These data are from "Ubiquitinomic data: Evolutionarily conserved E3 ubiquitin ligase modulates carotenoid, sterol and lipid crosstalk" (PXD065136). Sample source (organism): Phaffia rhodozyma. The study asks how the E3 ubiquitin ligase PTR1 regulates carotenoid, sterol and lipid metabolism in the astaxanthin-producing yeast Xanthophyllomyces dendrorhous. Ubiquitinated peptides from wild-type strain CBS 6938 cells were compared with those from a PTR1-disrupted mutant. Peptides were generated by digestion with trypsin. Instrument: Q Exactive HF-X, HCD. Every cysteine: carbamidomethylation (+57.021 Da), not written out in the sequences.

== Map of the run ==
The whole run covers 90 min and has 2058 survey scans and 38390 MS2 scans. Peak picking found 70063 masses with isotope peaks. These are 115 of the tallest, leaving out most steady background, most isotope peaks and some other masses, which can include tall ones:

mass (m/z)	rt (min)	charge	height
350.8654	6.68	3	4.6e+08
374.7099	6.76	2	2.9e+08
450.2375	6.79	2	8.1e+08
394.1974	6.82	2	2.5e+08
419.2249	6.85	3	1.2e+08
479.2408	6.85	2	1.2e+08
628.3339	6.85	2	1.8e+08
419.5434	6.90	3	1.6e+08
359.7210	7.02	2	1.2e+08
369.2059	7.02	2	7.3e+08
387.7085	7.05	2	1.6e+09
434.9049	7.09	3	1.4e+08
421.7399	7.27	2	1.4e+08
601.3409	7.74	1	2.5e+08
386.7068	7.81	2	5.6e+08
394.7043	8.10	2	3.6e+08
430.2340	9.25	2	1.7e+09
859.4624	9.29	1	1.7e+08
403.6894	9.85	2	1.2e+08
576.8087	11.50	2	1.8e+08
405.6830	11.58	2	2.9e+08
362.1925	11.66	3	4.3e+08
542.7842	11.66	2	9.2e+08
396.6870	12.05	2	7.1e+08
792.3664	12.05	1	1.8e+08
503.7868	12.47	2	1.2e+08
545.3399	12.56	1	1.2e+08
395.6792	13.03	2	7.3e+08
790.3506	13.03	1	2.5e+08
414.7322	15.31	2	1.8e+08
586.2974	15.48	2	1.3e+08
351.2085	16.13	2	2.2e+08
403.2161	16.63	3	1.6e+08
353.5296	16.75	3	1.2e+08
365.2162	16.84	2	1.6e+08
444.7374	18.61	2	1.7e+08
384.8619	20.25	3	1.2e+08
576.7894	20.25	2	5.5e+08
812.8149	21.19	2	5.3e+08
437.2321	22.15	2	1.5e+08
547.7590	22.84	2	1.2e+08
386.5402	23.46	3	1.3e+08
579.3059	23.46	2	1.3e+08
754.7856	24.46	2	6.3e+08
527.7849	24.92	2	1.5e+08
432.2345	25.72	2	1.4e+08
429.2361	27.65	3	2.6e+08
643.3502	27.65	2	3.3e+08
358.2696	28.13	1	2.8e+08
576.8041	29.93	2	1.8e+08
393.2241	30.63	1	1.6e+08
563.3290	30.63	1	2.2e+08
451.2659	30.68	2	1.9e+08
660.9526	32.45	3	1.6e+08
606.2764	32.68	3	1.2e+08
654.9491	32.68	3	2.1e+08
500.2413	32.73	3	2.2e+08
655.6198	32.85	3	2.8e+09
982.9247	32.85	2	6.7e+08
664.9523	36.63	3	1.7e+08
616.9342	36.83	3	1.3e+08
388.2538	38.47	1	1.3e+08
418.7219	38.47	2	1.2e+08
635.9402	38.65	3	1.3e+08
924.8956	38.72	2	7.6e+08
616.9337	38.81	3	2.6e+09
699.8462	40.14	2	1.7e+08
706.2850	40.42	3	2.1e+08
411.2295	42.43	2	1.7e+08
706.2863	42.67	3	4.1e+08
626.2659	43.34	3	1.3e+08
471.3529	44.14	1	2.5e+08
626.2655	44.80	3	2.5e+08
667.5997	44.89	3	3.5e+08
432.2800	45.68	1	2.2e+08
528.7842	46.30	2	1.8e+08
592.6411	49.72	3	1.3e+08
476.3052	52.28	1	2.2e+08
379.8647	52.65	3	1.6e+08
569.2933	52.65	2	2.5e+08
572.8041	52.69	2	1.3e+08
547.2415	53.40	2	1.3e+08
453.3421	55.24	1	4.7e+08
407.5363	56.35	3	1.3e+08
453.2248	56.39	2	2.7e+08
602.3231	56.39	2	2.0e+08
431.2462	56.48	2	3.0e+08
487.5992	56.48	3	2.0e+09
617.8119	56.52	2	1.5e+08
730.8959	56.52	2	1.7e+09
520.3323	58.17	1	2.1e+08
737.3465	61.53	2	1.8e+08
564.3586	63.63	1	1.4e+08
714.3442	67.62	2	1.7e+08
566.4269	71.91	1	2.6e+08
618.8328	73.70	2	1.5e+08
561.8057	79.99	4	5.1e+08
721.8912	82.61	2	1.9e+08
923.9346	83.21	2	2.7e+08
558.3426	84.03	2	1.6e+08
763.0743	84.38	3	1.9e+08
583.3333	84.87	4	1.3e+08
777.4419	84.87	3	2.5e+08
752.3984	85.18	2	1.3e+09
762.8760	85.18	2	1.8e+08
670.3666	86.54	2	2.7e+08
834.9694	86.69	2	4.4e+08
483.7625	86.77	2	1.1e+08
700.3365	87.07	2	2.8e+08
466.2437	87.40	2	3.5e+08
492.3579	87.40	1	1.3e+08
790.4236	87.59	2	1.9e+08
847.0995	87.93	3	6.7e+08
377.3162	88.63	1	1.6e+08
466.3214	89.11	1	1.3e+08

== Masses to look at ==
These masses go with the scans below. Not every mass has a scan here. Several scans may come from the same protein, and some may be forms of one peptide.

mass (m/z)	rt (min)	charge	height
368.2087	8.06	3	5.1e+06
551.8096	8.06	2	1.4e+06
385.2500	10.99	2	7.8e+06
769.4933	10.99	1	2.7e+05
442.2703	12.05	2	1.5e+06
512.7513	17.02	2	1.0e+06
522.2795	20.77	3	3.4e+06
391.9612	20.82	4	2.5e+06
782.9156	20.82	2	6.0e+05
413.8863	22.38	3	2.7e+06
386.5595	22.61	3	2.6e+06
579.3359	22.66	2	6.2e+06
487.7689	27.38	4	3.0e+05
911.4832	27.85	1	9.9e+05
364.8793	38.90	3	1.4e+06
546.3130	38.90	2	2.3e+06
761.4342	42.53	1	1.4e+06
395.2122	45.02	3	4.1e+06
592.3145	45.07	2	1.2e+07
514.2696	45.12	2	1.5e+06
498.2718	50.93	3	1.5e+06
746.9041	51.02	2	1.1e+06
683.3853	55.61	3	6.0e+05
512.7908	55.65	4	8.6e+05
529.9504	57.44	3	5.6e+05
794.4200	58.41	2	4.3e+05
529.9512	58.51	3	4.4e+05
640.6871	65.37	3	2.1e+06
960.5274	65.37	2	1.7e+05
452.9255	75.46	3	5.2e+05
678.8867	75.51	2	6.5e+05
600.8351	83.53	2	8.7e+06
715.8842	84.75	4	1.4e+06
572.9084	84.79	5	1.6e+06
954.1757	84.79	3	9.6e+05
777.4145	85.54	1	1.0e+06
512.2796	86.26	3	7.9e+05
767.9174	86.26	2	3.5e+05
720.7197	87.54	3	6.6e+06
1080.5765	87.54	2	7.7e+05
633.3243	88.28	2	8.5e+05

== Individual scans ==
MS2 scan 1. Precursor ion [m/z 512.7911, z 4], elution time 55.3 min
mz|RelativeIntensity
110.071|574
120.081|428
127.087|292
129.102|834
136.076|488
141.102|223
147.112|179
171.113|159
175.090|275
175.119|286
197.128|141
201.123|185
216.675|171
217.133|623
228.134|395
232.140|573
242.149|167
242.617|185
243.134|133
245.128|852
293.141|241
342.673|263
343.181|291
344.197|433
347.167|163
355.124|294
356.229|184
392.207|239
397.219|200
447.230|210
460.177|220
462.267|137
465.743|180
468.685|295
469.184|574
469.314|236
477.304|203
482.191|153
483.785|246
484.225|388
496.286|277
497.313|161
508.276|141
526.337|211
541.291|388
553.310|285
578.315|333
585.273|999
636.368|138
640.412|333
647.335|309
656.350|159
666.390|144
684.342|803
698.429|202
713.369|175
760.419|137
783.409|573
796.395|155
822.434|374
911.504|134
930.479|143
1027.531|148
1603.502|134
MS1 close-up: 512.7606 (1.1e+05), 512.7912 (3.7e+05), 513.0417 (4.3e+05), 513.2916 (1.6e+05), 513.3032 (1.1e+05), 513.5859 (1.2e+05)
Match: KVQLGPK(gg)GVPFVVTHDGR (confidence 99%)
Peaks accounted for:
- imm H, 110.071
- imm F, 120.081
- y1, 175.119
- y2, 232.140
- y4^2, 242.617
- y5^2, 293.141
- y6^2, 342.673
- y9^3, 343.181
- int. VPF, 344.197
- y3, 347.167
- b3, 356.229
- y7^2, 392.207
- int. GPK(gg), 397.219
- y8^2, 465.743
- b4, 469.314
- y4, 484.225
- int. PK(gg)GV, 496.286
- y13^3, 508.276
- b5, 526.337
- y5, 585.273
- y6, 684.342
- y7, 783.409
- y8, 930.479
- y9, 1027.531

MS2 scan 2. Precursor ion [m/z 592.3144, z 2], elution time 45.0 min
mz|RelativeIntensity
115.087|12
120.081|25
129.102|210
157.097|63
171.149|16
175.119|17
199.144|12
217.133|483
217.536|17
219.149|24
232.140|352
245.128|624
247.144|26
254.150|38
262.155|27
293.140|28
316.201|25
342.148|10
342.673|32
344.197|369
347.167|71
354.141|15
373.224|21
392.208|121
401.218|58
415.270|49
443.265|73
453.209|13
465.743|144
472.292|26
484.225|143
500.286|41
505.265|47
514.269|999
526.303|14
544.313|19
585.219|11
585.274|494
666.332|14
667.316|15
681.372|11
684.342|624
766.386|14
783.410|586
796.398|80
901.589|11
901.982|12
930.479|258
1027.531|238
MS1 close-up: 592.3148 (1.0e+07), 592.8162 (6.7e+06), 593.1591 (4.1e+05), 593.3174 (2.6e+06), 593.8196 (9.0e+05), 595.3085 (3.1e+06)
Compared with scan 1, the neutral mass is about 864.52 Da lighter. The peaks in common include that scan's y5^2, y6, y6^2, y7, y7^2, y8, y8^2 and y9.
Match: GVPFVVTHDGR (confidence 99%)
Peaks accounted for:
- imm F, 120.081
- a2, 129.102
- b2, 157.097
- int. VV-CO, 171.149
- y1, 175.119
- int. VV, 199.144
- int. PF-CO, 217.133
- int. FV-CO, 219.149
- y2, 232.140
- int. PF, 245.128
- int. FV, 247.144
- b3, 254.150
- y5^2, 293.140
- y6^2, 342.673
- int. VPF, 344.197
- y3, 347.167
- int. THD, 354.141
- a4, 373.224
- y7^2, 392.208
- b4, 401.218
- int. VPFV, 443.265
- int. VTHD, 453.209
- y8^2, 465.743
- a5, 472.292
- y4, 484.225
- b5, 500.286
- y9^2, 514.269
- int. PFVVT, 544.313
- y5, 585.274
- y6-H2O, 666.332
- y6-NH3, 667.316
- int. PFVVTH, 681.372
- y6, 684.342
- y7-NH3, 766.386
- y7, 783.410
- y8, 930.479
- y9, 1027.531

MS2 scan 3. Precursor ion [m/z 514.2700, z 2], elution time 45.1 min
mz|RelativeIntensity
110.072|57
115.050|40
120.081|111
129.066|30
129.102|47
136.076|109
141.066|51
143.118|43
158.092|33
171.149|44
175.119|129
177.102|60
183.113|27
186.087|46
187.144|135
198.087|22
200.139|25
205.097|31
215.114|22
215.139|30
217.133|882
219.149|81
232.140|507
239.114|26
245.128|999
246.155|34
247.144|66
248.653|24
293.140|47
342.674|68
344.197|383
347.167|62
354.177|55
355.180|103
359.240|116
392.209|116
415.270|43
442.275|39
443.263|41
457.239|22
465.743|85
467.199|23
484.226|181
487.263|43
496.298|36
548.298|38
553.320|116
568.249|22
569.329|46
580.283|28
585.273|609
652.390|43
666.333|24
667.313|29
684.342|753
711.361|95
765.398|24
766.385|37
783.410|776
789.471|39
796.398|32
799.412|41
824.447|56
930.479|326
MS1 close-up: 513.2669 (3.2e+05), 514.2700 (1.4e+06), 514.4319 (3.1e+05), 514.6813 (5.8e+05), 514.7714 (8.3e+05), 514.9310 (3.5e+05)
Relative to scan 2, this peptide measures about 156.09 Da lighter. Recurring here: that scan's y5, y5^2, y6, y6^2, y7, y7^2, y8 and y8^2. Shifted by that mass: that scan's b4 to 245.128 (b2 here), b5 to 344.197 (b3 here).
Match: PFVVTHDGR (confidence 99%)
Peaks accounted for:
- imm H, 110.072
- imm F, 120.081
- y1-NH3, 158.092
- y1, 175.119
- y2-NH3, 215.114
- a2, 217.133
- int. FV-CO, 219.149
- y2, 232.140
- int. TH, 239.114
- b2, 245.128
- int. FV, 247.144
- y5^2, 293.140
- y6^2, 342.674
- b3, 344.197
- y3, 347.167
- y7^2, 392.209
- a4, 415.270
- b4, 443.263
- y8^2, 465.743
- y4-NH3, 467.199
- y4, 484.226
- y5-NH3, 568.249
- y5, 585.273
- y6-H2O, 666.333
- y6-NH3, 667.313
- y6, 684.342
- y7-H2O, 765.398
- y7-NH3, 766.385
- y7, 783.410
- b7, 796.398
- y8, 930.479

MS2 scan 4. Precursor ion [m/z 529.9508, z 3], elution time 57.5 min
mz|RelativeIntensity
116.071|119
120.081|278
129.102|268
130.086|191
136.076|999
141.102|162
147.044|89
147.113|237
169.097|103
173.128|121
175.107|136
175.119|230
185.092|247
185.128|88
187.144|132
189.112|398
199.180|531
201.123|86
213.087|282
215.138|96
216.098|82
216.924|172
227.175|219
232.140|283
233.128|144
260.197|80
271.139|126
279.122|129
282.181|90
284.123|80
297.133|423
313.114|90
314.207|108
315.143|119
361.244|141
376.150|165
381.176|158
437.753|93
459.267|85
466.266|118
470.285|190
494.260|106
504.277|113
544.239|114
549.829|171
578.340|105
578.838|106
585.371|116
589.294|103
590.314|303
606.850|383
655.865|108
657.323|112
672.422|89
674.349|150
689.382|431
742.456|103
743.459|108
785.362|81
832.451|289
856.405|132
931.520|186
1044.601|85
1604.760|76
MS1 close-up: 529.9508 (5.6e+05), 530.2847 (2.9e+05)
Match: YPDPAIK(gg)VNDTIK (confidence 99%)
Peaks accounted for:
- y1-H2O, 129.102
- y1-NH3, 130.086
- imm Y, 136.076
- y1, 147.113
- a2, 233.128
- y2, 260.197
- int. PAI, 282.181
- int. DPA, 284.123
- y3, 361.244
- b3, 376.150
- int. PDPA, 381.176
- y7^2, 466.266
- int. PDPAI, 494.260
- b5, 544.239
- y5, 590.314
- y10^2, 606.850
- b6, 657.323
- y6, 689.382
- y7, 931.520
- y8, 1044.601

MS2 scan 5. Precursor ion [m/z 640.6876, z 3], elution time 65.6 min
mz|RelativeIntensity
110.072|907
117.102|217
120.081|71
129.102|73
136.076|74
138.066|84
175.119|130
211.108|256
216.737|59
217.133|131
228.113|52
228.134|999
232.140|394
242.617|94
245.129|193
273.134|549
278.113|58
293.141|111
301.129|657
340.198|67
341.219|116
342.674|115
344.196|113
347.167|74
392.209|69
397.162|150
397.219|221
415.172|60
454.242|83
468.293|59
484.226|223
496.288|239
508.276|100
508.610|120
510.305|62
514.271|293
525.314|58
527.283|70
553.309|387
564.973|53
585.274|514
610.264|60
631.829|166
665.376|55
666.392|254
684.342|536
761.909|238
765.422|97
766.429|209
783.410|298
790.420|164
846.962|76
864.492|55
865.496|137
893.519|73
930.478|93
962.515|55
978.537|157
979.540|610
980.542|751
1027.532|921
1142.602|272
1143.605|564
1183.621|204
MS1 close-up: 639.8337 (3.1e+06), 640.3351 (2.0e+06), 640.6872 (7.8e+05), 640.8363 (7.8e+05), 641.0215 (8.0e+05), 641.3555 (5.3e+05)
Compared with scan 1, the neutral mass is about 128.09 Da lighter. Recurring here: scan 1's y5, y5^2, y6, y6^2, y7, y7^2, y8 and y9. Shifted by that mass: that scan's b3 to 228.134 (b2 here), b4 to 341.219 (b3 here).
Match: VQLGPK(gg)GVPFVVTHDGR (confidence 99%)
Peaks accounted for:
- imm H, 110.072
- imm F, 120.081
- y1, 175.119
- b2-NH3, 211.108
- int. PF-CO, 217.133
- b2, 228.134
- y2, 232.140
- y4^2, 242.617
- int. PF, 245.129
- y5^2, 293.141
- int. PK(gg), 340.198
- b3, 341.219
- y6^2, 342.674
- int. VPF, 344.196
- y3, 347.167
- y7^2, 392.209
- int. GPK(gg), 397.219
- int. GPK(gg)G, 454.242
- y4, 484.226
- int. PK(gg)GV, 496.288
- int. LGPK(gg), 510.305
- y9^2, 514.271
- y14^3, 527.283
- y15^3, 564.973
- y5, 585.274
- y6, 684.342
- y13^2, 761.909
- y7, 783.410
- y14^2, 790.420
- y15^2, 846.962
- b8, 893.519
- y8, 930.478
- y9, 1027.532
- y11, 1183.621
Further peaks fit a co-eluting peptide: HYNVTTLFQR (2+), giving b2 301.129, b3 415.172, y6 765.422, y7 864.492, y8 978.537

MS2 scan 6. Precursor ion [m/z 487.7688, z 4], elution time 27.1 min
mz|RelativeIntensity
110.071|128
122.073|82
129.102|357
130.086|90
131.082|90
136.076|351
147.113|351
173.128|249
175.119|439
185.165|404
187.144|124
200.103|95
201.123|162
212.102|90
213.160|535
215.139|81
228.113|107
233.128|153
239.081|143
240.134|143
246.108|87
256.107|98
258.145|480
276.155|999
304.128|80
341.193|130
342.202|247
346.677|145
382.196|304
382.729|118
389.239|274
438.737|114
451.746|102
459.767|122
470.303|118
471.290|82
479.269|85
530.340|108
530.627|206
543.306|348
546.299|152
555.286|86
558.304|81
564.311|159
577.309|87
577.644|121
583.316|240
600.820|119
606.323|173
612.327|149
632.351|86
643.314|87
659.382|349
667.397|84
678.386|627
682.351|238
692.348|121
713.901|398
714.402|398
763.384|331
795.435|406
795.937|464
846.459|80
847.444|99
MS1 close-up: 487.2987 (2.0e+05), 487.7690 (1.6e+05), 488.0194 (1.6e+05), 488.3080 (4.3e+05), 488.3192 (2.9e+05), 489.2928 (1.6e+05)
Match: LSGTYAPRPSPGPHK(gg)LR (confidence 99%)
Peaks accounted for:
- imm H, 110.071
- imm Y, 136.076
- a2, 173.128
- y1, 175.119
- b2, 201.123
- b3-H2O, 240.134
- int. SGT, 246.108
- b3, 258.145
- int. RPS, 341.193
- y5^2, 382.729
- y7^2, 459.767
- y3, 530.340
- y13^3, 530.627
- b11-H2O^2, 555.286
- y14^3, 564.311
- y15^3, 583.316
- y16^3, 612.327
- y4, 667.397
- y11^2, 678.386
- y12^2, 713.901
- y12^2+i, 714.402
- y13^2, 795.435
- y13^2+i, 795.937

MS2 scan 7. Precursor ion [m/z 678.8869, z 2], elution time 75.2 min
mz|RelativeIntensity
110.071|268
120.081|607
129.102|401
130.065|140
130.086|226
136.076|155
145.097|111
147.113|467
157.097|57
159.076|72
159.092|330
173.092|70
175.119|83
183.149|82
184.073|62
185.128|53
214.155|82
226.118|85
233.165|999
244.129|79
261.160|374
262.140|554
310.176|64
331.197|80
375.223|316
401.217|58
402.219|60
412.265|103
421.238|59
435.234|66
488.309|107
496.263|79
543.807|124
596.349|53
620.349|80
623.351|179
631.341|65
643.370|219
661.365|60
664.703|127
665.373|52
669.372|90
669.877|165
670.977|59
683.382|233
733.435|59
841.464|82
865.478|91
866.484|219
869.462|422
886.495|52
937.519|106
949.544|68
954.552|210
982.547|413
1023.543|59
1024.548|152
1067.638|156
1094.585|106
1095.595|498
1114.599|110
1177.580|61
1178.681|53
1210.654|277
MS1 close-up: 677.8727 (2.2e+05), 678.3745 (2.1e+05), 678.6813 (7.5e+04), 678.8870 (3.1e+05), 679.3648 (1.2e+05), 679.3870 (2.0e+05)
Match: RLAAPSSWLLDK (confidence 95%)
Peaks accounted for:
- y1-H2O, 129.102
- y1-NH3, 130.086
- y1, 147.113
- imm W, 159.092
- y2-H2O, 244.129
- y2, 262.140
- y3, 375.223
- b4, 412.265
- b8^2, 435.234
- y4, 488.309
- b6, 596.349
- b7-H2O, 665.373
- precursor-H2O^2, 669.877
- b7, 683.382
- a8, 841.464
- b8, 869.462
- a9, 954.552
- b9, 982.547
- b11, 1210.654

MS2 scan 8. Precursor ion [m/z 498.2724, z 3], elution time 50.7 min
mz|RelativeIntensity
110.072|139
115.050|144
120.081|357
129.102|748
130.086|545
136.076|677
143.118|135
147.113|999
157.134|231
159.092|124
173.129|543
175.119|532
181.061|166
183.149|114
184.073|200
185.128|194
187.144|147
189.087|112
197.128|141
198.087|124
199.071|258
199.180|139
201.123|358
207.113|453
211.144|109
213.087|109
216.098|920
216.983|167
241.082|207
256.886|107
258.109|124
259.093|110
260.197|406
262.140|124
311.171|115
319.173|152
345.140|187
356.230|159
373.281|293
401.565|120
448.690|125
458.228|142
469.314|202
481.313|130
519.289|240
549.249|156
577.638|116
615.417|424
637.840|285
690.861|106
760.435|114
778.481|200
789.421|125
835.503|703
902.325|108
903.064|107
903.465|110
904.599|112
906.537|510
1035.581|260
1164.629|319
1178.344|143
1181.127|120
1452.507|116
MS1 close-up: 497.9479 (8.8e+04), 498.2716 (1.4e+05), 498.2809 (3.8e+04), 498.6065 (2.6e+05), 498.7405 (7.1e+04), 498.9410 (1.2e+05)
Match: ISQEEAGYK(gg)LLK (confidence 99%)
Peaks accounted for:
- y1-H2O, 129.102
- y1-NH3, 130.086
- imm Y, 136.076
- y1, 147.113
- a2, 173.129
- y3^2, 187.144
- int. SQ-H2O, 198.087
- b2, 201.123
- int. SQ, 216.098
- int. EE-H2O, 241.082
- int. QE, 258.109
- int. EE, 259.093
- y2, 260.197
- b3-H2O, 311.171
- int. SQE, 345.140
- int. K(gg)L, 356.230
- y3, 373.281
- b4, 458.228
- int. K(gg)LL, 469.314
- int. YK(gg)L, 519.289
- y4, 615.417
- y10-H2O^2, 637.840
- y5, 778.481
- y6, 835.503
- y7, 906.537
- y8, 1035.581
- y9, 1164.629

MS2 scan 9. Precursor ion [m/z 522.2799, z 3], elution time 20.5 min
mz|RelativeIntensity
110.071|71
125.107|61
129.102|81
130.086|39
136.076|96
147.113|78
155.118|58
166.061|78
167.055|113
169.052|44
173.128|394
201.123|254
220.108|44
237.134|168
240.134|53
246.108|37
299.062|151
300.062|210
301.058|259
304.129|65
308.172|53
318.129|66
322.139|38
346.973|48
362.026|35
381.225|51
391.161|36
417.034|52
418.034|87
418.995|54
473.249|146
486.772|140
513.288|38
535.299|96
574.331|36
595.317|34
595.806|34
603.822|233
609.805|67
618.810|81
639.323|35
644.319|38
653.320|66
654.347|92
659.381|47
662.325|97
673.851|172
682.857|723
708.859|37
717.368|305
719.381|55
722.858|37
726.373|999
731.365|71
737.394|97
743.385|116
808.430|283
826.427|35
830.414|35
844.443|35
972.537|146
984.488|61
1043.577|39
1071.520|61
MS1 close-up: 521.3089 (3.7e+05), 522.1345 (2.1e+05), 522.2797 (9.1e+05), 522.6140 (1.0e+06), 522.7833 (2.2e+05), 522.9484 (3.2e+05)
Compared with scan 6, this peptide measures about 383.23 Da lighter. The peaks in common include scan 6's b2. Moved by the same mass, divided by the ion's charge: that scan's y3 to 147.113 (y1 here), y11^2 to 486.772 (y9^2 here), y13^2 to 603.822 (y11^2 here).
Match: LSGTYAPRPSPGPHK (confidence 99%)
Peaks accounted for:
- imm H, 110.071
- y1-H2O, 129.102
- y1-NH3, 130.086
- imm Y, 136.076
- y1, 147.113
- a2, 173.128
- b2, 201.123
- b3-H2O, 240.134
- int. SGT, 246.108
- int. GTY-H2O, 304.129
- int. GTY, 322.139
- y3, 381.225
- y9^2, 486.772
- y10-H2O^2, 513.288
- y5, 535.299
- y11^2, 603.822
- y12^2, 654.347
- y13-H2O^2, 673.851
- y13^2, 682.857
- y14-H2O^2, 717.368
- y7, 719.381
- y14^2, 726.373
- y9, 972.537
- y10, 1043.577

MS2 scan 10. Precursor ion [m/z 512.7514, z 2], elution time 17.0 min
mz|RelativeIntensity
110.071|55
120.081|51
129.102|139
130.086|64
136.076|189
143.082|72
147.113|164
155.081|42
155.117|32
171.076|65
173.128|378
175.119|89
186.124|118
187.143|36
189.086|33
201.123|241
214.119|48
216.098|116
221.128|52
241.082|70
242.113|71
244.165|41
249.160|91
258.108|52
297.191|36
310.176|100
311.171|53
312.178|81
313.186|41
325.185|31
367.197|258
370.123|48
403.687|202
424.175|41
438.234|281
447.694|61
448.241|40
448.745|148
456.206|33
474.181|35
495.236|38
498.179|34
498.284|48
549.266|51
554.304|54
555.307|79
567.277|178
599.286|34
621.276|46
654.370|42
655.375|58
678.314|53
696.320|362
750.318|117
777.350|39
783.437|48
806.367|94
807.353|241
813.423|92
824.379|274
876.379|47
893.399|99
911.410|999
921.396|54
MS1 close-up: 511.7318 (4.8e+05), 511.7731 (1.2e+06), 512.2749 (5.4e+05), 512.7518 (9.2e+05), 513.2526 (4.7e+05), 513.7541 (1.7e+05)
Against scan 8, the neutral mass is about 468.31 Da lighter. The peaks in common include that scan's b2 and y1. Shifted by that mass: scan 8's y5 to 310.176 (y2 here), y6 to 367.197 (y3 here), y7 to 438.234 (y4 here), y8 to 567.277 (y5 here), y9 to 696.320 (y6 here).
Match: ISQEEAGYK (confidence 99%)
Peaks accounted for:
- y1-H2O, 129.102
- y1-NH3, 130.086
- imm Y, 136.076
- y1, 147.113
- a2, 173.128
- b2, 201.123
- int. SQ, 216.098
- int. QE, 258.108
- y2, 310.176
- b3-H2O, 311.171
- y3, 367.197
- y7-H2O^2, 403.687
- y4, 438.234
- y8-NH3^2, 447.694
- y8^2, 456.206
- int. SQEE, 474.181
- y5-H2O, 549.266
- y5, 567.277
- y6-H2O, 678.314
- y6, 696.320
- y7-H2O, 806.367
- y7-NH3, 807.353
- y7, 824.379
- y8-H2O, 893.399
- y8, 911.410

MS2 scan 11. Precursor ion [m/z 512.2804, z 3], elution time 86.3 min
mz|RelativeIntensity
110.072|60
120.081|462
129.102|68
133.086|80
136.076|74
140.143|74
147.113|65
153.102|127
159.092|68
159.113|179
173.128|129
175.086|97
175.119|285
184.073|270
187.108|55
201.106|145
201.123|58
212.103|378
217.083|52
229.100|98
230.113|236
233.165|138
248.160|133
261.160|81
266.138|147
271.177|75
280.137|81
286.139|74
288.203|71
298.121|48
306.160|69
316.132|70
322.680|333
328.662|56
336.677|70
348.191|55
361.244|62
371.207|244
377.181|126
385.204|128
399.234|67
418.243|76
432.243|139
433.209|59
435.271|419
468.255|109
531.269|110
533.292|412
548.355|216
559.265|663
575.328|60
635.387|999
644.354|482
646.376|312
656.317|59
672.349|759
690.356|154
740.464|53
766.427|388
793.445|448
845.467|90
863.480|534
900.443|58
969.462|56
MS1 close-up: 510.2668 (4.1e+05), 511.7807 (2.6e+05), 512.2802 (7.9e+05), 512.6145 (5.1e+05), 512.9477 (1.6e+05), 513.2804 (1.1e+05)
Match: LRECLPMSIFLR (confidence 99%)
Peaks accounted for:
- imm F, 120.081
- int. SI-CO, 173.128
- y1, 175.119
- int. PM-CO, 201.106
- int. SI, 201.123
- int. PM, 229.100
- int. IF-CO, 233.165
- int. IF, 261.160
- y2-NH3, 271.177
- b4^2, 280.137
- y2, 288.203
- int. PMS-H2O, 298.121
- int. PMS, 316.132
- b5^2, 336.677
- int. SIF, 348.191
- b6^2, 385.204
- b3, 399.234
- y3-NH3, 418.243
- y7^2, 432.243
- y3, 435.271
- a4, 531.269
- y4, 548.355
- b4, 559.265
- y5, 635.387
- a5, 644.354
- b5, 672.349
- y6, 766.427
- y7-H2O, 845.467
- y7, 863.480
- b7, 900.443
- b8-H2O, 969.462

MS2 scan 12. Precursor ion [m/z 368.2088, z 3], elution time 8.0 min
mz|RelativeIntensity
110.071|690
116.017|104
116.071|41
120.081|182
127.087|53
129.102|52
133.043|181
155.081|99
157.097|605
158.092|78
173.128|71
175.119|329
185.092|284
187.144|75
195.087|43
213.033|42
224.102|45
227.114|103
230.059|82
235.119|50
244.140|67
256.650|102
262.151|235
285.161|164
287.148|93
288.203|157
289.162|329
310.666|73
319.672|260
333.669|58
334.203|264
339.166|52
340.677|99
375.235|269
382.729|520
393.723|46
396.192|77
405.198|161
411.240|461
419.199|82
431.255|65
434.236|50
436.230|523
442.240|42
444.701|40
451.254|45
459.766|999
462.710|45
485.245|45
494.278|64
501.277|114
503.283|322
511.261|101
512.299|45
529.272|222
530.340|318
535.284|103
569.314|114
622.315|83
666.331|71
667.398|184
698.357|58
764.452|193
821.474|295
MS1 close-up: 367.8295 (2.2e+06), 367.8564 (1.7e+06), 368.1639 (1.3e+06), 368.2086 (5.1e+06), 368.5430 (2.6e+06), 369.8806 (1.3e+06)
Against scan 6, this peptide measures about 845.44 Da lighter. Shared peaks include scan 6's y1, y3, y4, y5^2 and y7^2.
Match: PSPGPHK(gg)LR (confidence 99%)
Peaks accounted for:
- imm H, 110.071
- int. PG-CO, 127.087
- int. PG, 155.081
- a2, 157.097
- y1-NH3, 158.092
- y1, 175.119
- b2, 185.092
- int. PH, 235.119
- y2, 288.203
- y4^2, 334.203
- b4, 339.166
- y5^2, 382.729
- y6^2, 411.240
- y7-NH3^2, 451.254
- y7^2, 459.766
- y8-H2O^2, 494.278
- y8^2, 503.283
- y3, 530.340
- y4, 667.398
- y5, 764.452
- y6, 821.474

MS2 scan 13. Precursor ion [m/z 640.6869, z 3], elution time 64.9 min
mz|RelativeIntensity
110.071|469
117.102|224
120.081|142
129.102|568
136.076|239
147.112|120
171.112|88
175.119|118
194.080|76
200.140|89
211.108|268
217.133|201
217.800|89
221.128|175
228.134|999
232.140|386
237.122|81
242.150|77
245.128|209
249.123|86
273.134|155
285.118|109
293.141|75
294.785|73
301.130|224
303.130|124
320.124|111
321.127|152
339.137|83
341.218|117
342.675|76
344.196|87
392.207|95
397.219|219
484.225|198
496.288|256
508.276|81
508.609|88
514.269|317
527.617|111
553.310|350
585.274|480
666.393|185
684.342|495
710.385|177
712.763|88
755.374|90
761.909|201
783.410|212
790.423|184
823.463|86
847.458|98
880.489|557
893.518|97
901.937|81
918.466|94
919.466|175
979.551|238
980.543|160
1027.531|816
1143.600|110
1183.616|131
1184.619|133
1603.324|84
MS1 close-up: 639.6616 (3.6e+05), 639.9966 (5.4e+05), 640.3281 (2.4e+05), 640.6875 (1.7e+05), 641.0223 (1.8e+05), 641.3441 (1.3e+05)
The same precursor as scan 5. Recurring here: scan 5's y6^2, y7, y7^2, y9, y9^2, y11, y13^2 and y14^2.
Match: VQLGPK(gg)GVPFVVTHDGR (confidence 99%)
Peaks accounted for:
- imm H, 110.071
- imm F, 120.081
- int. LG, 171.112
- y1, 175.119
- a2, 200.140
- b2-NH3, 211.108
- int. PF-CO, 217.133
- b2, 228.134
- y2, 232.140
- int. QL, 242.150
- int. PF, 245.128
- y5^2, 293.141
- b3, 341.218
- y6^2, 342.675
- int. VPF, 344.196
- y7^2, 392.207
- int. GPK(gg), 397.219
- y4, 484.225
- int. PK(gg)GV, 496.288
- y9^2, 514.269
- y5, 585.274
- y6, 684.342
- y13^2, 761.909
- y7, 783.410
- y14^2, 790.423
- b8, 893.518
- y9, 1027.531
- y11, 1183.616
- y11+i, 1184.619

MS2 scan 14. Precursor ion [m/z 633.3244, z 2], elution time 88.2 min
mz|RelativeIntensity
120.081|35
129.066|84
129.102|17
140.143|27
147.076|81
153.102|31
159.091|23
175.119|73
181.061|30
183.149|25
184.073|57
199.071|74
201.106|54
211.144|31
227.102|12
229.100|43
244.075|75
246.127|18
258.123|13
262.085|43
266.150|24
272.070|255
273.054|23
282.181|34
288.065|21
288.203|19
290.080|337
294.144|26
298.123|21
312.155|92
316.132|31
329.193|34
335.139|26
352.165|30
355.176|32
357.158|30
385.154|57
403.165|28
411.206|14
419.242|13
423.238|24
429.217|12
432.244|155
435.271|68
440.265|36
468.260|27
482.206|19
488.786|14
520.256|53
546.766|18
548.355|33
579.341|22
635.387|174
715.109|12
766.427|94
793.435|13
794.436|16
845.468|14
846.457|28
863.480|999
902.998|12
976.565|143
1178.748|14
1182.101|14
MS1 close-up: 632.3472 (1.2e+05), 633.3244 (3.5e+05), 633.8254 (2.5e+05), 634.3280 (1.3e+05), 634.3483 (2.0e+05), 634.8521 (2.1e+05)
Relative to scan 11, the neutral mass is about 269.19 Da lighter. Recurring here: that scan's y1, y2, y3, y4, y5, y6, y7 and y7^2. Shifted by that mass: that scan's b4 to 290.080 (b2 here), b5 to 403.165 (b3 here).
Match: ECLPMSIFLR (confidence 99%)
Peaks accounted for:
- imm F, 120.081
- y1, 175.119
- int. LP-CO, 183.149
- int. PM-CO, 201.106
- int. LP, 211.144
- int. PM, 229.100
- a2, 262.085
- b2-H2O, 272.070
- y2, 288.203
- b2, 290.080
- int. PMS-H2O, 298.123
- int. PMS, 316.132
- b3-H2O, 385.154
- b3, 403.165
- y7-H2O^2, 423.238
- int. LPMS, 429.217
- y7^2, 432.244
- y3, 435.271
- b4-H2O, 482.206
- y8^2, 488.786
- y4, 548.355
- y5, 635.387
- y6, 766.427
- y7-H2O, 845.468
- y7-NH3, 846.457
- y7, 863.480
- y8, 976.565

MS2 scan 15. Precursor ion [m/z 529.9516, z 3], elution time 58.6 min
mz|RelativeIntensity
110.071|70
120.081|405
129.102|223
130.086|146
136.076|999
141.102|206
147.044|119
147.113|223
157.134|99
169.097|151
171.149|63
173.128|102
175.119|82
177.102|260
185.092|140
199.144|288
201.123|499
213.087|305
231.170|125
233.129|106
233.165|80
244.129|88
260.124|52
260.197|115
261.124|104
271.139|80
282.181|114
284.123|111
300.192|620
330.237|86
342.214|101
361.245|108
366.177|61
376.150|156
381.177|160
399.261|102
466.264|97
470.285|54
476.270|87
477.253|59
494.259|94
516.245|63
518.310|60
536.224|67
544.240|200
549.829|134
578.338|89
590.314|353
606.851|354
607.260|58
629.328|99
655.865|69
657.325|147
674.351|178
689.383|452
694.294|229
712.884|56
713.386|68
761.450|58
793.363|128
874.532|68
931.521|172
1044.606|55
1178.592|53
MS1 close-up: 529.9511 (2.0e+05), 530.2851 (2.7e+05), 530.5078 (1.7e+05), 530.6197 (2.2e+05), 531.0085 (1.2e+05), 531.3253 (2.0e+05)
Same precursor as scan 4. Shared peaks include scan 4's y2, y3, y5, y6, y7, y7^2, y8 and y10^2.
Match: YPDPAIK(gg)VNDTIK (confidence 99%)
Peaks accounted for:
- y1-H2O, 129.102
- y1-NH3, 130.086
- imm Y, 136.076
- y1, 147.113
- a2, 233.129
- y2, 260.197
- b2, 261.124
- int. PAI, 282.181
- int. DPA, 284.123
- y3, 361.245
- b3, 376.150
- int. PDPA, 381.177
- y7^2, 466.264
- y4, 476.270
- int. PDPAI, 494.259
- a5, 516.245
- b5, 544.240
- y5, 590.314
- y10^2, 606.851
- a6, 629.328
- b6, 657.325
- y6, 689.383
- y12^2, 712.884
- y12^2+i, 713.386
- y7, 931.521
- y8, 1044.606

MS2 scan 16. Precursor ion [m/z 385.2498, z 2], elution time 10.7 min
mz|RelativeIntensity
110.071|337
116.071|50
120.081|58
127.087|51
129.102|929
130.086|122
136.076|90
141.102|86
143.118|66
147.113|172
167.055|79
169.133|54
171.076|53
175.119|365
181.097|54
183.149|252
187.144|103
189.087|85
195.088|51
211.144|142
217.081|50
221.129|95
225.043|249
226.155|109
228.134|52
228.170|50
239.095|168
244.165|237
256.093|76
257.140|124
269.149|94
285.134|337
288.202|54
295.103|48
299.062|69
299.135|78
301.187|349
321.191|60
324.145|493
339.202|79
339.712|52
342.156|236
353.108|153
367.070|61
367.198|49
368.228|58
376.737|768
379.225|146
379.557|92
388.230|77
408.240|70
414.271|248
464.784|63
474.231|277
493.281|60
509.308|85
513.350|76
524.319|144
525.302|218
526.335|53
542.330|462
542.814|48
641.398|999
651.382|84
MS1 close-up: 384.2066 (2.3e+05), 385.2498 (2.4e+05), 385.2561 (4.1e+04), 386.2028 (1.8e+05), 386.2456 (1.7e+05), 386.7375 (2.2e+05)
Match: KVQLGPK (confidence 99%)
Peaks accounted for:
- y1-H2O, 129.102
- y1-NH3, 130.086
- y1, 147.113
- b2-NH3, 211.144
- b4-H2O^2, 226.155
- b2, 228.170
- y2, 244.165
- y3, 301.187
- b3-NH3, 339.202
- precursor-NH3^2, 376.737
- y4, 414.271
- b5-NH3, 509.308
- y5-NH3, 525.302
- b5, 526.335
- y5, 542.330
- y6, 641.398

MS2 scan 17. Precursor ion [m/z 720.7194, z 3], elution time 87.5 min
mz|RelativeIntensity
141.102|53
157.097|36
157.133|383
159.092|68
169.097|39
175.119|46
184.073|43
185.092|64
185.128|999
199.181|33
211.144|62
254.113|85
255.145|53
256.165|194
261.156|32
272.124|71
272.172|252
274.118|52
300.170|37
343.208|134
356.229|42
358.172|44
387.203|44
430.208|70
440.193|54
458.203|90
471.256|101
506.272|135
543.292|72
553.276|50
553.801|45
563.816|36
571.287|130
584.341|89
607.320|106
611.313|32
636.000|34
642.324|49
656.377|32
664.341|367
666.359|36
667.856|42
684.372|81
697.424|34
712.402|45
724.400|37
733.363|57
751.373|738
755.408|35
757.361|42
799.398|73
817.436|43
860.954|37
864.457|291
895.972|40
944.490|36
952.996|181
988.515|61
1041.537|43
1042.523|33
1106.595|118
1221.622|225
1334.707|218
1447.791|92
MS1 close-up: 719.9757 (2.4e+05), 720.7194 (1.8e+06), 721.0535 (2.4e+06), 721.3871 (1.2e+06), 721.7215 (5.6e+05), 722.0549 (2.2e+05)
Match: LAAPSSWLLDK(gg)LSGTYAPR (confidence 99%)
Peaks accounted for:
- int. AP-CO, 141.102
- int. PS-CO, 157.097
- a2, 157.133
- imm W, 159.092
- int. AP, 169.097
- y1, 175.119
- int. PS, 185.092
- b2, 185.128
- int. PSS-H2O, 254.113
- y2-NH3, 255.145
- b3, 256.165
- int. PSS, 272.124
- y2, 272.172
- int. SW, 274.118
- int. WL, 300.170
- y3, 343.208
- int. K(gg)L, 356.229
- int. DK(gg), 358.172
- int. SWL, 387.203
- int. PSSW, 458.203
- int. LDK(gg), 471.256
- y4, 506.272
- y9^2, 553.801
- int. PSSWL, 571.287
- int. LLDK(gg), 584.341
- y5, 607.320
- y10^2, 611.313
- y6, 664.341
- y11^2, 667.856
- int. PSSWLL, 684.372
- y12^2, 724.400
- y7-H2O, 733.363
- y7, 751.373
- y13^2, 817.436
- y14^2, 860.954
- y8, 864.457
- y16-NH3^2, 944.490
- y16^2, 952.996
- y17^2, 988.515
- y9, 1106.595
- y10, 1221.622
- y11, 1334.707
- y12, 1447.791

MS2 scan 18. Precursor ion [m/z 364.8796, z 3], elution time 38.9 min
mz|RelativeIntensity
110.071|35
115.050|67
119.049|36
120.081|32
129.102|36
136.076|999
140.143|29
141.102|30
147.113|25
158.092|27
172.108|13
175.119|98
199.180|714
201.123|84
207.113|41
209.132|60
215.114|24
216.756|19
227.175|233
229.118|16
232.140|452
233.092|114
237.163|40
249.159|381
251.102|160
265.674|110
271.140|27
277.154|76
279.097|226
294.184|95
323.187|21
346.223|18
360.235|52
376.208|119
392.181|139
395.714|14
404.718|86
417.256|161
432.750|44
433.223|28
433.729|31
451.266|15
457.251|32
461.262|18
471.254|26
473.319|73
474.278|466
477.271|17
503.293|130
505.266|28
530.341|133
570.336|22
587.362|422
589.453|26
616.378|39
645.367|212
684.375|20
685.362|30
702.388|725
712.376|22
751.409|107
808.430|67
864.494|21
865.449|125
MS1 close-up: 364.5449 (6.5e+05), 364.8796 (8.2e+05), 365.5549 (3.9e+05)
Match: ILYDIK(gg)GR at M+1 (confidence 99%)
Peaks accounted for:
- imm Y, 136.076
- y1-NH3, 158.092
- y1, 175.119
- a2, 199.180
- int. DI-CO, 201.123
- y2-NH3, 215.114
- b2, 227.175
- int. DI, 229.118
- y2, 232.140
- int. LY-CO, 249.159
- int. YD-CO, 251.102
- int. LY, 277.154
- int. YD, 279.097
- y4^2, 294.184
- int. LYD, 392.181
- y3-NH3, 457.251
- int. DIK(gg), 471.254
- y3, 474.278
- a4, 477.271
- b4, 505.266
- y4-NH3, 570.336
- y4, 587.362
- y5-H2O, 684.375
- y5-NH3, 685.362
- y5, 702.388
- y6, 865.449

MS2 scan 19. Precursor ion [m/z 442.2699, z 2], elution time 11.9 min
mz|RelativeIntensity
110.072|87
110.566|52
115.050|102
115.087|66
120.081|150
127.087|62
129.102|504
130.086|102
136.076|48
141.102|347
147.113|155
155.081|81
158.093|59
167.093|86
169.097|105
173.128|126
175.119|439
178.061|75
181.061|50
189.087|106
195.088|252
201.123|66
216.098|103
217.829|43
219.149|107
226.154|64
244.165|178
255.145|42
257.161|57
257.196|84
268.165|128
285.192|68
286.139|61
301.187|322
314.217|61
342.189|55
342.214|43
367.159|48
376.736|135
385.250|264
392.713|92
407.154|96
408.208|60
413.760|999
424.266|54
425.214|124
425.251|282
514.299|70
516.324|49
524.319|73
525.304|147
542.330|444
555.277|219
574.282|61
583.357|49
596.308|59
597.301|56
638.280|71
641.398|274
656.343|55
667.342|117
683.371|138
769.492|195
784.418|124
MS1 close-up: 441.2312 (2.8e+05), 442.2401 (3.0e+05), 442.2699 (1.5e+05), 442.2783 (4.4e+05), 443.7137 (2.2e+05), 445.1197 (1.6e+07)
Compared with scan 16, this peptide measures about 114.04 Da heavier. The peaks in common include scan 16's y1, y2, y3, y5 and y6. Moved by the same mass: that scan's b2 to 342.214.
Match: K(gg)VQLGPK (confidence 80%)
Peaks accounted for:
- y1-H2O, 129.102
- y1-NH3, 130.086
- y1, 147.113
- y2-H2O, 226.154
- y2, 244.165
- y3, 301.187
- a2, 314.217
- b2, 342.214
- y5-NH3, 525.304
- y5, 542.330
- b4, 583.357
- y6, 641.398

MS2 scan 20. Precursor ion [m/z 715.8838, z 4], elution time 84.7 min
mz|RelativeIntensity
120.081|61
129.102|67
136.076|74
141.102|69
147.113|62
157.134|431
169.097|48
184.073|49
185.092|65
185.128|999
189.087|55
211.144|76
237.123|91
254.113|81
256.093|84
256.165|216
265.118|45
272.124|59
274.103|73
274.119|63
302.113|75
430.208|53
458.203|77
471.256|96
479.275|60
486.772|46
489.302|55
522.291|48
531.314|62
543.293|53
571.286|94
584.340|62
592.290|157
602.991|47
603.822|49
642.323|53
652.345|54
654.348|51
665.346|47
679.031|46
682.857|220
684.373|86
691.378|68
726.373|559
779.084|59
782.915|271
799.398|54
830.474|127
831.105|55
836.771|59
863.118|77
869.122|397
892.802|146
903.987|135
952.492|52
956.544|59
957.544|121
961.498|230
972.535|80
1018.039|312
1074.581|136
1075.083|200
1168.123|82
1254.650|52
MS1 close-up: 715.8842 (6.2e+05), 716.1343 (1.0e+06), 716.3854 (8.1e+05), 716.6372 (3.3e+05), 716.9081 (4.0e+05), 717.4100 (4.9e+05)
Against scan 17, this peptide measures about 700.37 Da heavier. Shared peaks include that scan's b2 and b3. Shifted by that mass, divided by the ion's charge: scan 17's y2 to 972.535 (y9 here), y9^2 to 903.987 (y16^2 here), y10^2 to 961.498 (y17^2 here), y11^2 to 1018.039 (y18^2 here), y12^2 to 1074.581 (y19^2 here).
Match: LAAPSSWLLDK(gg)LSGTYAPRPSPGPHK (confidence 99%)
Peaks accounted for:
- y1-H2O, 129.102
- imm Y, 136.076
- int. AP-CO, 141.102
- y1, 147.113
- a2, 157.134
- int. AP, 169.097
- int. PS, 185.092
- b2, 185.128
- int. TY-CO, 237.123
- int. PSS-H2O, 254.113
- b3, 256.165
- int. TY, 265.118
- int. PSS, 272.124
- int. SW, 274.119
- int. PSSW, 458.203
- int. LDK(gg), 471.256
- y9^2, 486.772
- y10^2, 522.291
- int. PSSWL, 571.286
- int. LLDK(gg), 584.340
- y16^3, 602.991
- y11^2, 603.822
- y12^2, 654.348
- y18^3, 679.031
- y13^2, 682.857
- int. PSSWLL, 684.373
- y14^2, 726.373
- y15^2, 782.915
- y22^3, 836.771
- y23^3, 869.122
- y24^3, 892.802
- y16^2, 903.987
- y17-H2O^2, 952.492
- y17^2, 961.498
- y9, 972.535
- y18^2, 1018.039
- y19^2, 1074.581
- y19^2+i, 1075.083
- y22^2, 1254.650

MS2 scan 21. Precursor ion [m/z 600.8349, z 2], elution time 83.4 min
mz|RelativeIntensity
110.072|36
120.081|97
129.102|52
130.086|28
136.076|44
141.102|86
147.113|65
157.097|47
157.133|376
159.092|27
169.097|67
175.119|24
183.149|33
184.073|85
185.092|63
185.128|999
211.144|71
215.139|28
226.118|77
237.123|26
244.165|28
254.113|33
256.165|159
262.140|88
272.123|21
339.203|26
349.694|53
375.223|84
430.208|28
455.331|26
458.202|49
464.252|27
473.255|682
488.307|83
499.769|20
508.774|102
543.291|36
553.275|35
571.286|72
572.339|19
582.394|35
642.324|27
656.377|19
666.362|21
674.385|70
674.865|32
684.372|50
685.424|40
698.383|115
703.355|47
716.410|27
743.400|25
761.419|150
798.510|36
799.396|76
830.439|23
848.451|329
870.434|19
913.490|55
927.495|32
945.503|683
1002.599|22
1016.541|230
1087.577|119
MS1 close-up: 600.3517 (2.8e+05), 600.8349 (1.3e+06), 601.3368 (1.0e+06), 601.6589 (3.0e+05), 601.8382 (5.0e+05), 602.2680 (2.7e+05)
Against scan 7, this peptide measures about 156.10 Da lighter. Shared peaks include that scan's y1, y2, y3 and y4. Shifted by that mass: that scan's b4 to 256.165 (b3 here).
Match: LAAPSSWLLDK (confidence 99%)
Peaks accounted for:
- y1-H2O, 129.102
- y1-NH3, 130.086
- int. AP-CO, 141.102
- y1, 147.113
- int. PS-CO, 157.097
- a2, 157.133
- imm W, 159.092
- int. AP, 169.097
- int. PS, 185.092
- b2, 185.128
- int. PSS-H2O, 254.113
- b3, 256.165
- y2, 262.140
- int. PSS, 272.123
- y3, 375.223
- int. PSSW, 458.202
- y8-H2O^2, 464.252
- y8^2, 473.255
- y4, 488.307
- y9-H2O^2, 499.769
- y9^2, 508.774
- int. PSSWL, 571.286
- y5-H2O, 656.377
- y5, 674.385
- int. PSSWLL, 684.372
- y6, 761.419
- y7-H2O, 830.439
- y7, 848.451
- y8-H2O, 927.495
- y8, 945.503
- y9, 1016.541
- y10, 1087.577

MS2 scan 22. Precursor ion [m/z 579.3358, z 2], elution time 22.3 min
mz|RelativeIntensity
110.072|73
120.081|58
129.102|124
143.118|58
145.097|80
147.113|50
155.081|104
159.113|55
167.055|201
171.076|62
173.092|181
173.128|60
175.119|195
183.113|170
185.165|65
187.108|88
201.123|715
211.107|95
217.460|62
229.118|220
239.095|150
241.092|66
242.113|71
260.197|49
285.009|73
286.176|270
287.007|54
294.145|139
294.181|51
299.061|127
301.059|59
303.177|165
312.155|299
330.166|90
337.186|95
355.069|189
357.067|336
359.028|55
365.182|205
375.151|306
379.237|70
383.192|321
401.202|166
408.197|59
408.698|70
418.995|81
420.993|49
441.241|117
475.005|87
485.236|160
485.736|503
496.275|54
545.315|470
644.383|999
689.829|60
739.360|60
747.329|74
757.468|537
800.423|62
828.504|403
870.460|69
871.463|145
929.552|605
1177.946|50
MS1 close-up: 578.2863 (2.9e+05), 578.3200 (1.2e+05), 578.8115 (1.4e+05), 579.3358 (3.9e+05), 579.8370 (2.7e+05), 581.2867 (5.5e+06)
Match: EVTAIVK(gg)QR (confidence 99%)
Peaks accounted for:
- int. TA-CO, 145.097
- int. TA-H2O, 155.081
- int. TA, 173.092
- y1, 175.119
- a2, 201.123
- b2-H2O, 211.107
- b2, 229.118
- int. TAI, 286.176
- y2, 303.177
- b3-H2O, 312.155
- b3, 330.166
- y5^2, 379.237
- b4-H2O, 383.192
- b4, 401.202
- b5-H2O, 496.275
- y3, 545.315
- y4, 644.383
- y5, 757.468
- y6, 828.504
- y7, 929.552

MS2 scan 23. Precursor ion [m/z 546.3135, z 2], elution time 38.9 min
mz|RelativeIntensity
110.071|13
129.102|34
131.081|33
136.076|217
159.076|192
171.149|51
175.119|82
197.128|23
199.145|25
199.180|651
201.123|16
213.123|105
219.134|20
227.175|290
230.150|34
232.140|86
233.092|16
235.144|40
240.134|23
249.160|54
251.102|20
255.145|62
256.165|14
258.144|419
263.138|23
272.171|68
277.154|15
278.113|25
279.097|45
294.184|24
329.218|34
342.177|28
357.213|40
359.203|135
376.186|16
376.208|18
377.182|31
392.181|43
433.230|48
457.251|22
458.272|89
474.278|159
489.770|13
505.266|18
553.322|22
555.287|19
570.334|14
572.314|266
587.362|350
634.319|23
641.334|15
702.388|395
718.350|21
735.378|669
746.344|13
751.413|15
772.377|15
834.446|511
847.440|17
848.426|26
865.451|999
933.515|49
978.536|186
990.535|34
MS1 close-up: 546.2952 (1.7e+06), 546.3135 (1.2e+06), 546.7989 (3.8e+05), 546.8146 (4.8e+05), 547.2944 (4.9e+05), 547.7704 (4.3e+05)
Match: ILYDIK(gg)GR (confidence 99%)
Peaks accounted for:
- imm Y, 136.076
- y1, 175.119
- a2, 199.180
- b2, 227.175
- y2, 232.140
- int. LY-CO, 249.160
- int. YD-CO, 251.102
- int. LY, 277.154
- int. YD, 279.097
- y4^2, 294.184
- int. LYD, 392.181
- y6^2, 433.230
- y3-NH3, 457.251
- y3, 474.278
- y7^2, 489.770
- b4, 505.266
- y4-NH3, 570.334
- y4, 587.362
- y5, 702.388
- y6-H2O, 847.440
- y6-NH3, 848.426
- y6, 865.451
- y7, 978.536
Further peaks fit a co-eluting peptide: TGVVYNVSPR (2+), giving b2 159.076, b3 258.144, y2 272.171, b4 357.213, y3 359.203, y4 458.272, y5 572.314, b6 634.319, y6 735.378, y7 834.446, y8 933.515, y9 990.535

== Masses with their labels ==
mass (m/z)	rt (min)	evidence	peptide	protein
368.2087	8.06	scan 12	PSPGPHK(gg)LR	40S ribosomal protein S4 (A0A0F7SUM4)
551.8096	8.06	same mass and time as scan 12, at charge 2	PSPGPHK(gg)LR	40S ribosomal protein S4 (A0A0F7SUM4)
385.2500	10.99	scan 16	KVQLGPK	40S ribosomal protein S4 (A0A0F7SUM4)
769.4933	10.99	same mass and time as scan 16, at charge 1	KVQLGPK	40S ribosomal protein S4 (A0A0F7SUM4)
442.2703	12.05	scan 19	K(gg)VQLGPK (uncertain)	40S ribosomal protein S4 (A0A0F7SUM4), if the peptide is right
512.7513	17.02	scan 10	ISQEEAGYK	40S ribosomal protein S4 (A0A0F7SUM4)
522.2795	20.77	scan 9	LSGTYAPRPSPGPHK	40S ribosomal protein S4 (A0A0F7SUM4)
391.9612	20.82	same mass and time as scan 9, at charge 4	LSGTYAPRPSPGPHK	40S ribosomal protein S4 (A0A0F7SUM4)
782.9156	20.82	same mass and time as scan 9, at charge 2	LSGTYAPRPSPGPHK	40S ribosomal protein S4 (A0A0F7SUM4)
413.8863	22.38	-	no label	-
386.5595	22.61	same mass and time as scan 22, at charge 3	EVTAIVK(gg)QR	40S ribosomal protein S4 (A0A0F7SUM4)
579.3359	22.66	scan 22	EVTAIVK(gg)QR	40S ribosomal protein S4 (A0A0F7SUM4)
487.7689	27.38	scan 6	LSGTYAPRPSPGPHK(gg)LR	40S ribosomal protein S4 (A0A0F7SUM4)
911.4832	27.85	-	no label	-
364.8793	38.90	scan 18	ILYDIK(gg)GR at M+1	40S ribosomal protein S4 (A0A0F7SUM4)
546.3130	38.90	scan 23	ILYDIK(gg)GR	40S ribosomal protein S4 (A0A0F7SUM4)
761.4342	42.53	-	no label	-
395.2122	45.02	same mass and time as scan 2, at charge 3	GVPFVVTHDGR	40S ribosomal protein S4 (A0A0F7SUM4)
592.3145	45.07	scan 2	GVPFVVTHDGR	40S ribosomal protein S4 (A0A0F7SUM4)
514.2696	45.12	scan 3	PFVVTHDGR	40S ribosomal protein S4 (A0A0F7SUM4)
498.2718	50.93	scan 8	ISQEEAGYK(gg)LLK	40S ribosomal protein S4 (A0A0F7SUM4)
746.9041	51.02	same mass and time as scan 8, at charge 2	ISQEEAGYK(gg)LLK	40S ribosomal protein S4 (A0A0F7SUM4)
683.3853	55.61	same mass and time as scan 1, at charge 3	KVQLGPK(gg)GVPFVVTHDGR	40S ribosomal protein S4 (A0A0F7SUM4)
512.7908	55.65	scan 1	KVQLGPK(gg)GVPFVVTHDGR	40S ribosomal protein S4 (A0A0F7SUM4)
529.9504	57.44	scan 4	YPDPAIK(gg)VNDTIK	40S ribosomal protein S4 (A0A0F7SUM4)
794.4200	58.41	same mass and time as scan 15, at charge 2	YPDPAIK(gg)VNDTIK	40S ribosomal protein S4 (A0A0F7SUM4)
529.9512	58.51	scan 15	YPDPAIK(gg)VNDTIK	40S ribosomal protein S4 (A0A0F7SUM4)
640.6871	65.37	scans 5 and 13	VQLGPK(gg)GVPFVVTHDGR	40S ribosomal protein S4 (A0A0F7SUM4)
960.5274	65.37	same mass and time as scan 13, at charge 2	VQLGPK(gg)GVPFVVTHDGR	40S ribosomal protein S4 (A0A0F7SUM4)
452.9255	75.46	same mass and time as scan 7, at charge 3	RLAAPSSWLLDK	40S ribosomal protein S4 (A0A0F7SUM4)
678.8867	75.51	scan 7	RLAAPSSWLLDK	40S ribosomal protein S4 (A0A0F7SUM4)
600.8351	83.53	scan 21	LAAPSSWLLDK	40S ribosomal protein S4 (A0A0F7SUM4)
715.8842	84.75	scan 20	LAAPSSWLLDK(gg)LSGTYAPRPSPGPHK	40S ribosomal protein S4 (A0A0F7SUM4)
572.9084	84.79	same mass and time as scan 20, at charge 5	LAAPSSWLLDK(gg)LSGTYAPRPSPGPHK	40S ribosomal protein S4 (A0A0F7SUM4)
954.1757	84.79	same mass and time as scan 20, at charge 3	LAAPSSWLLDK(gg)LSGTYAPRPSPGPHK	40S ribosomal protein S4 (A0A0F7SUM4)
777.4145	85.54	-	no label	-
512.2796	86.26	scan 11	LRECLPMSIFLR	40S ribosomal protein S4 (A0A0F7SUM4)
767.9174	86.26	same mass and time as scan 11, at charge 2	LRECLPMSIFLR	40S ribosomal protein S4 (A0A0F7SUM4)
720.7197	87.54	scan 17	LAAPSSWLLDK(gg)LSGTYAPR	40S ribosomal protein S4 (A0A0F7SUM4)
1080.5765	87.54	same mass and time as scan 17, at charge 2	LAAPSSWLLDK(gg)LSGTYAPR	40S ribosomal protein S4 (A0A0F7SUM4)
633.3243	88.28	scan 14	ECLPMSIFLR	40S ribosomal protein S4 (A0A0F7SUM4)

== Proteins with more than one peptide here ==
- Scans 1, 2, 3, 4, 5, 6, 7, 8, 9, 10, 11, 12, 13, 14, 15, 16, 17, 18, 20, 21, 22 and 23: 19 peptides of 40S ribosomal protein S4 (A0A0F7SUM4, Phaffia rhodozyma). These scans cover residues 11-49, 60-68, 101-108, 114-125, 128-145 and 149-161 of its 261 residues. Scan 19 may belong here too.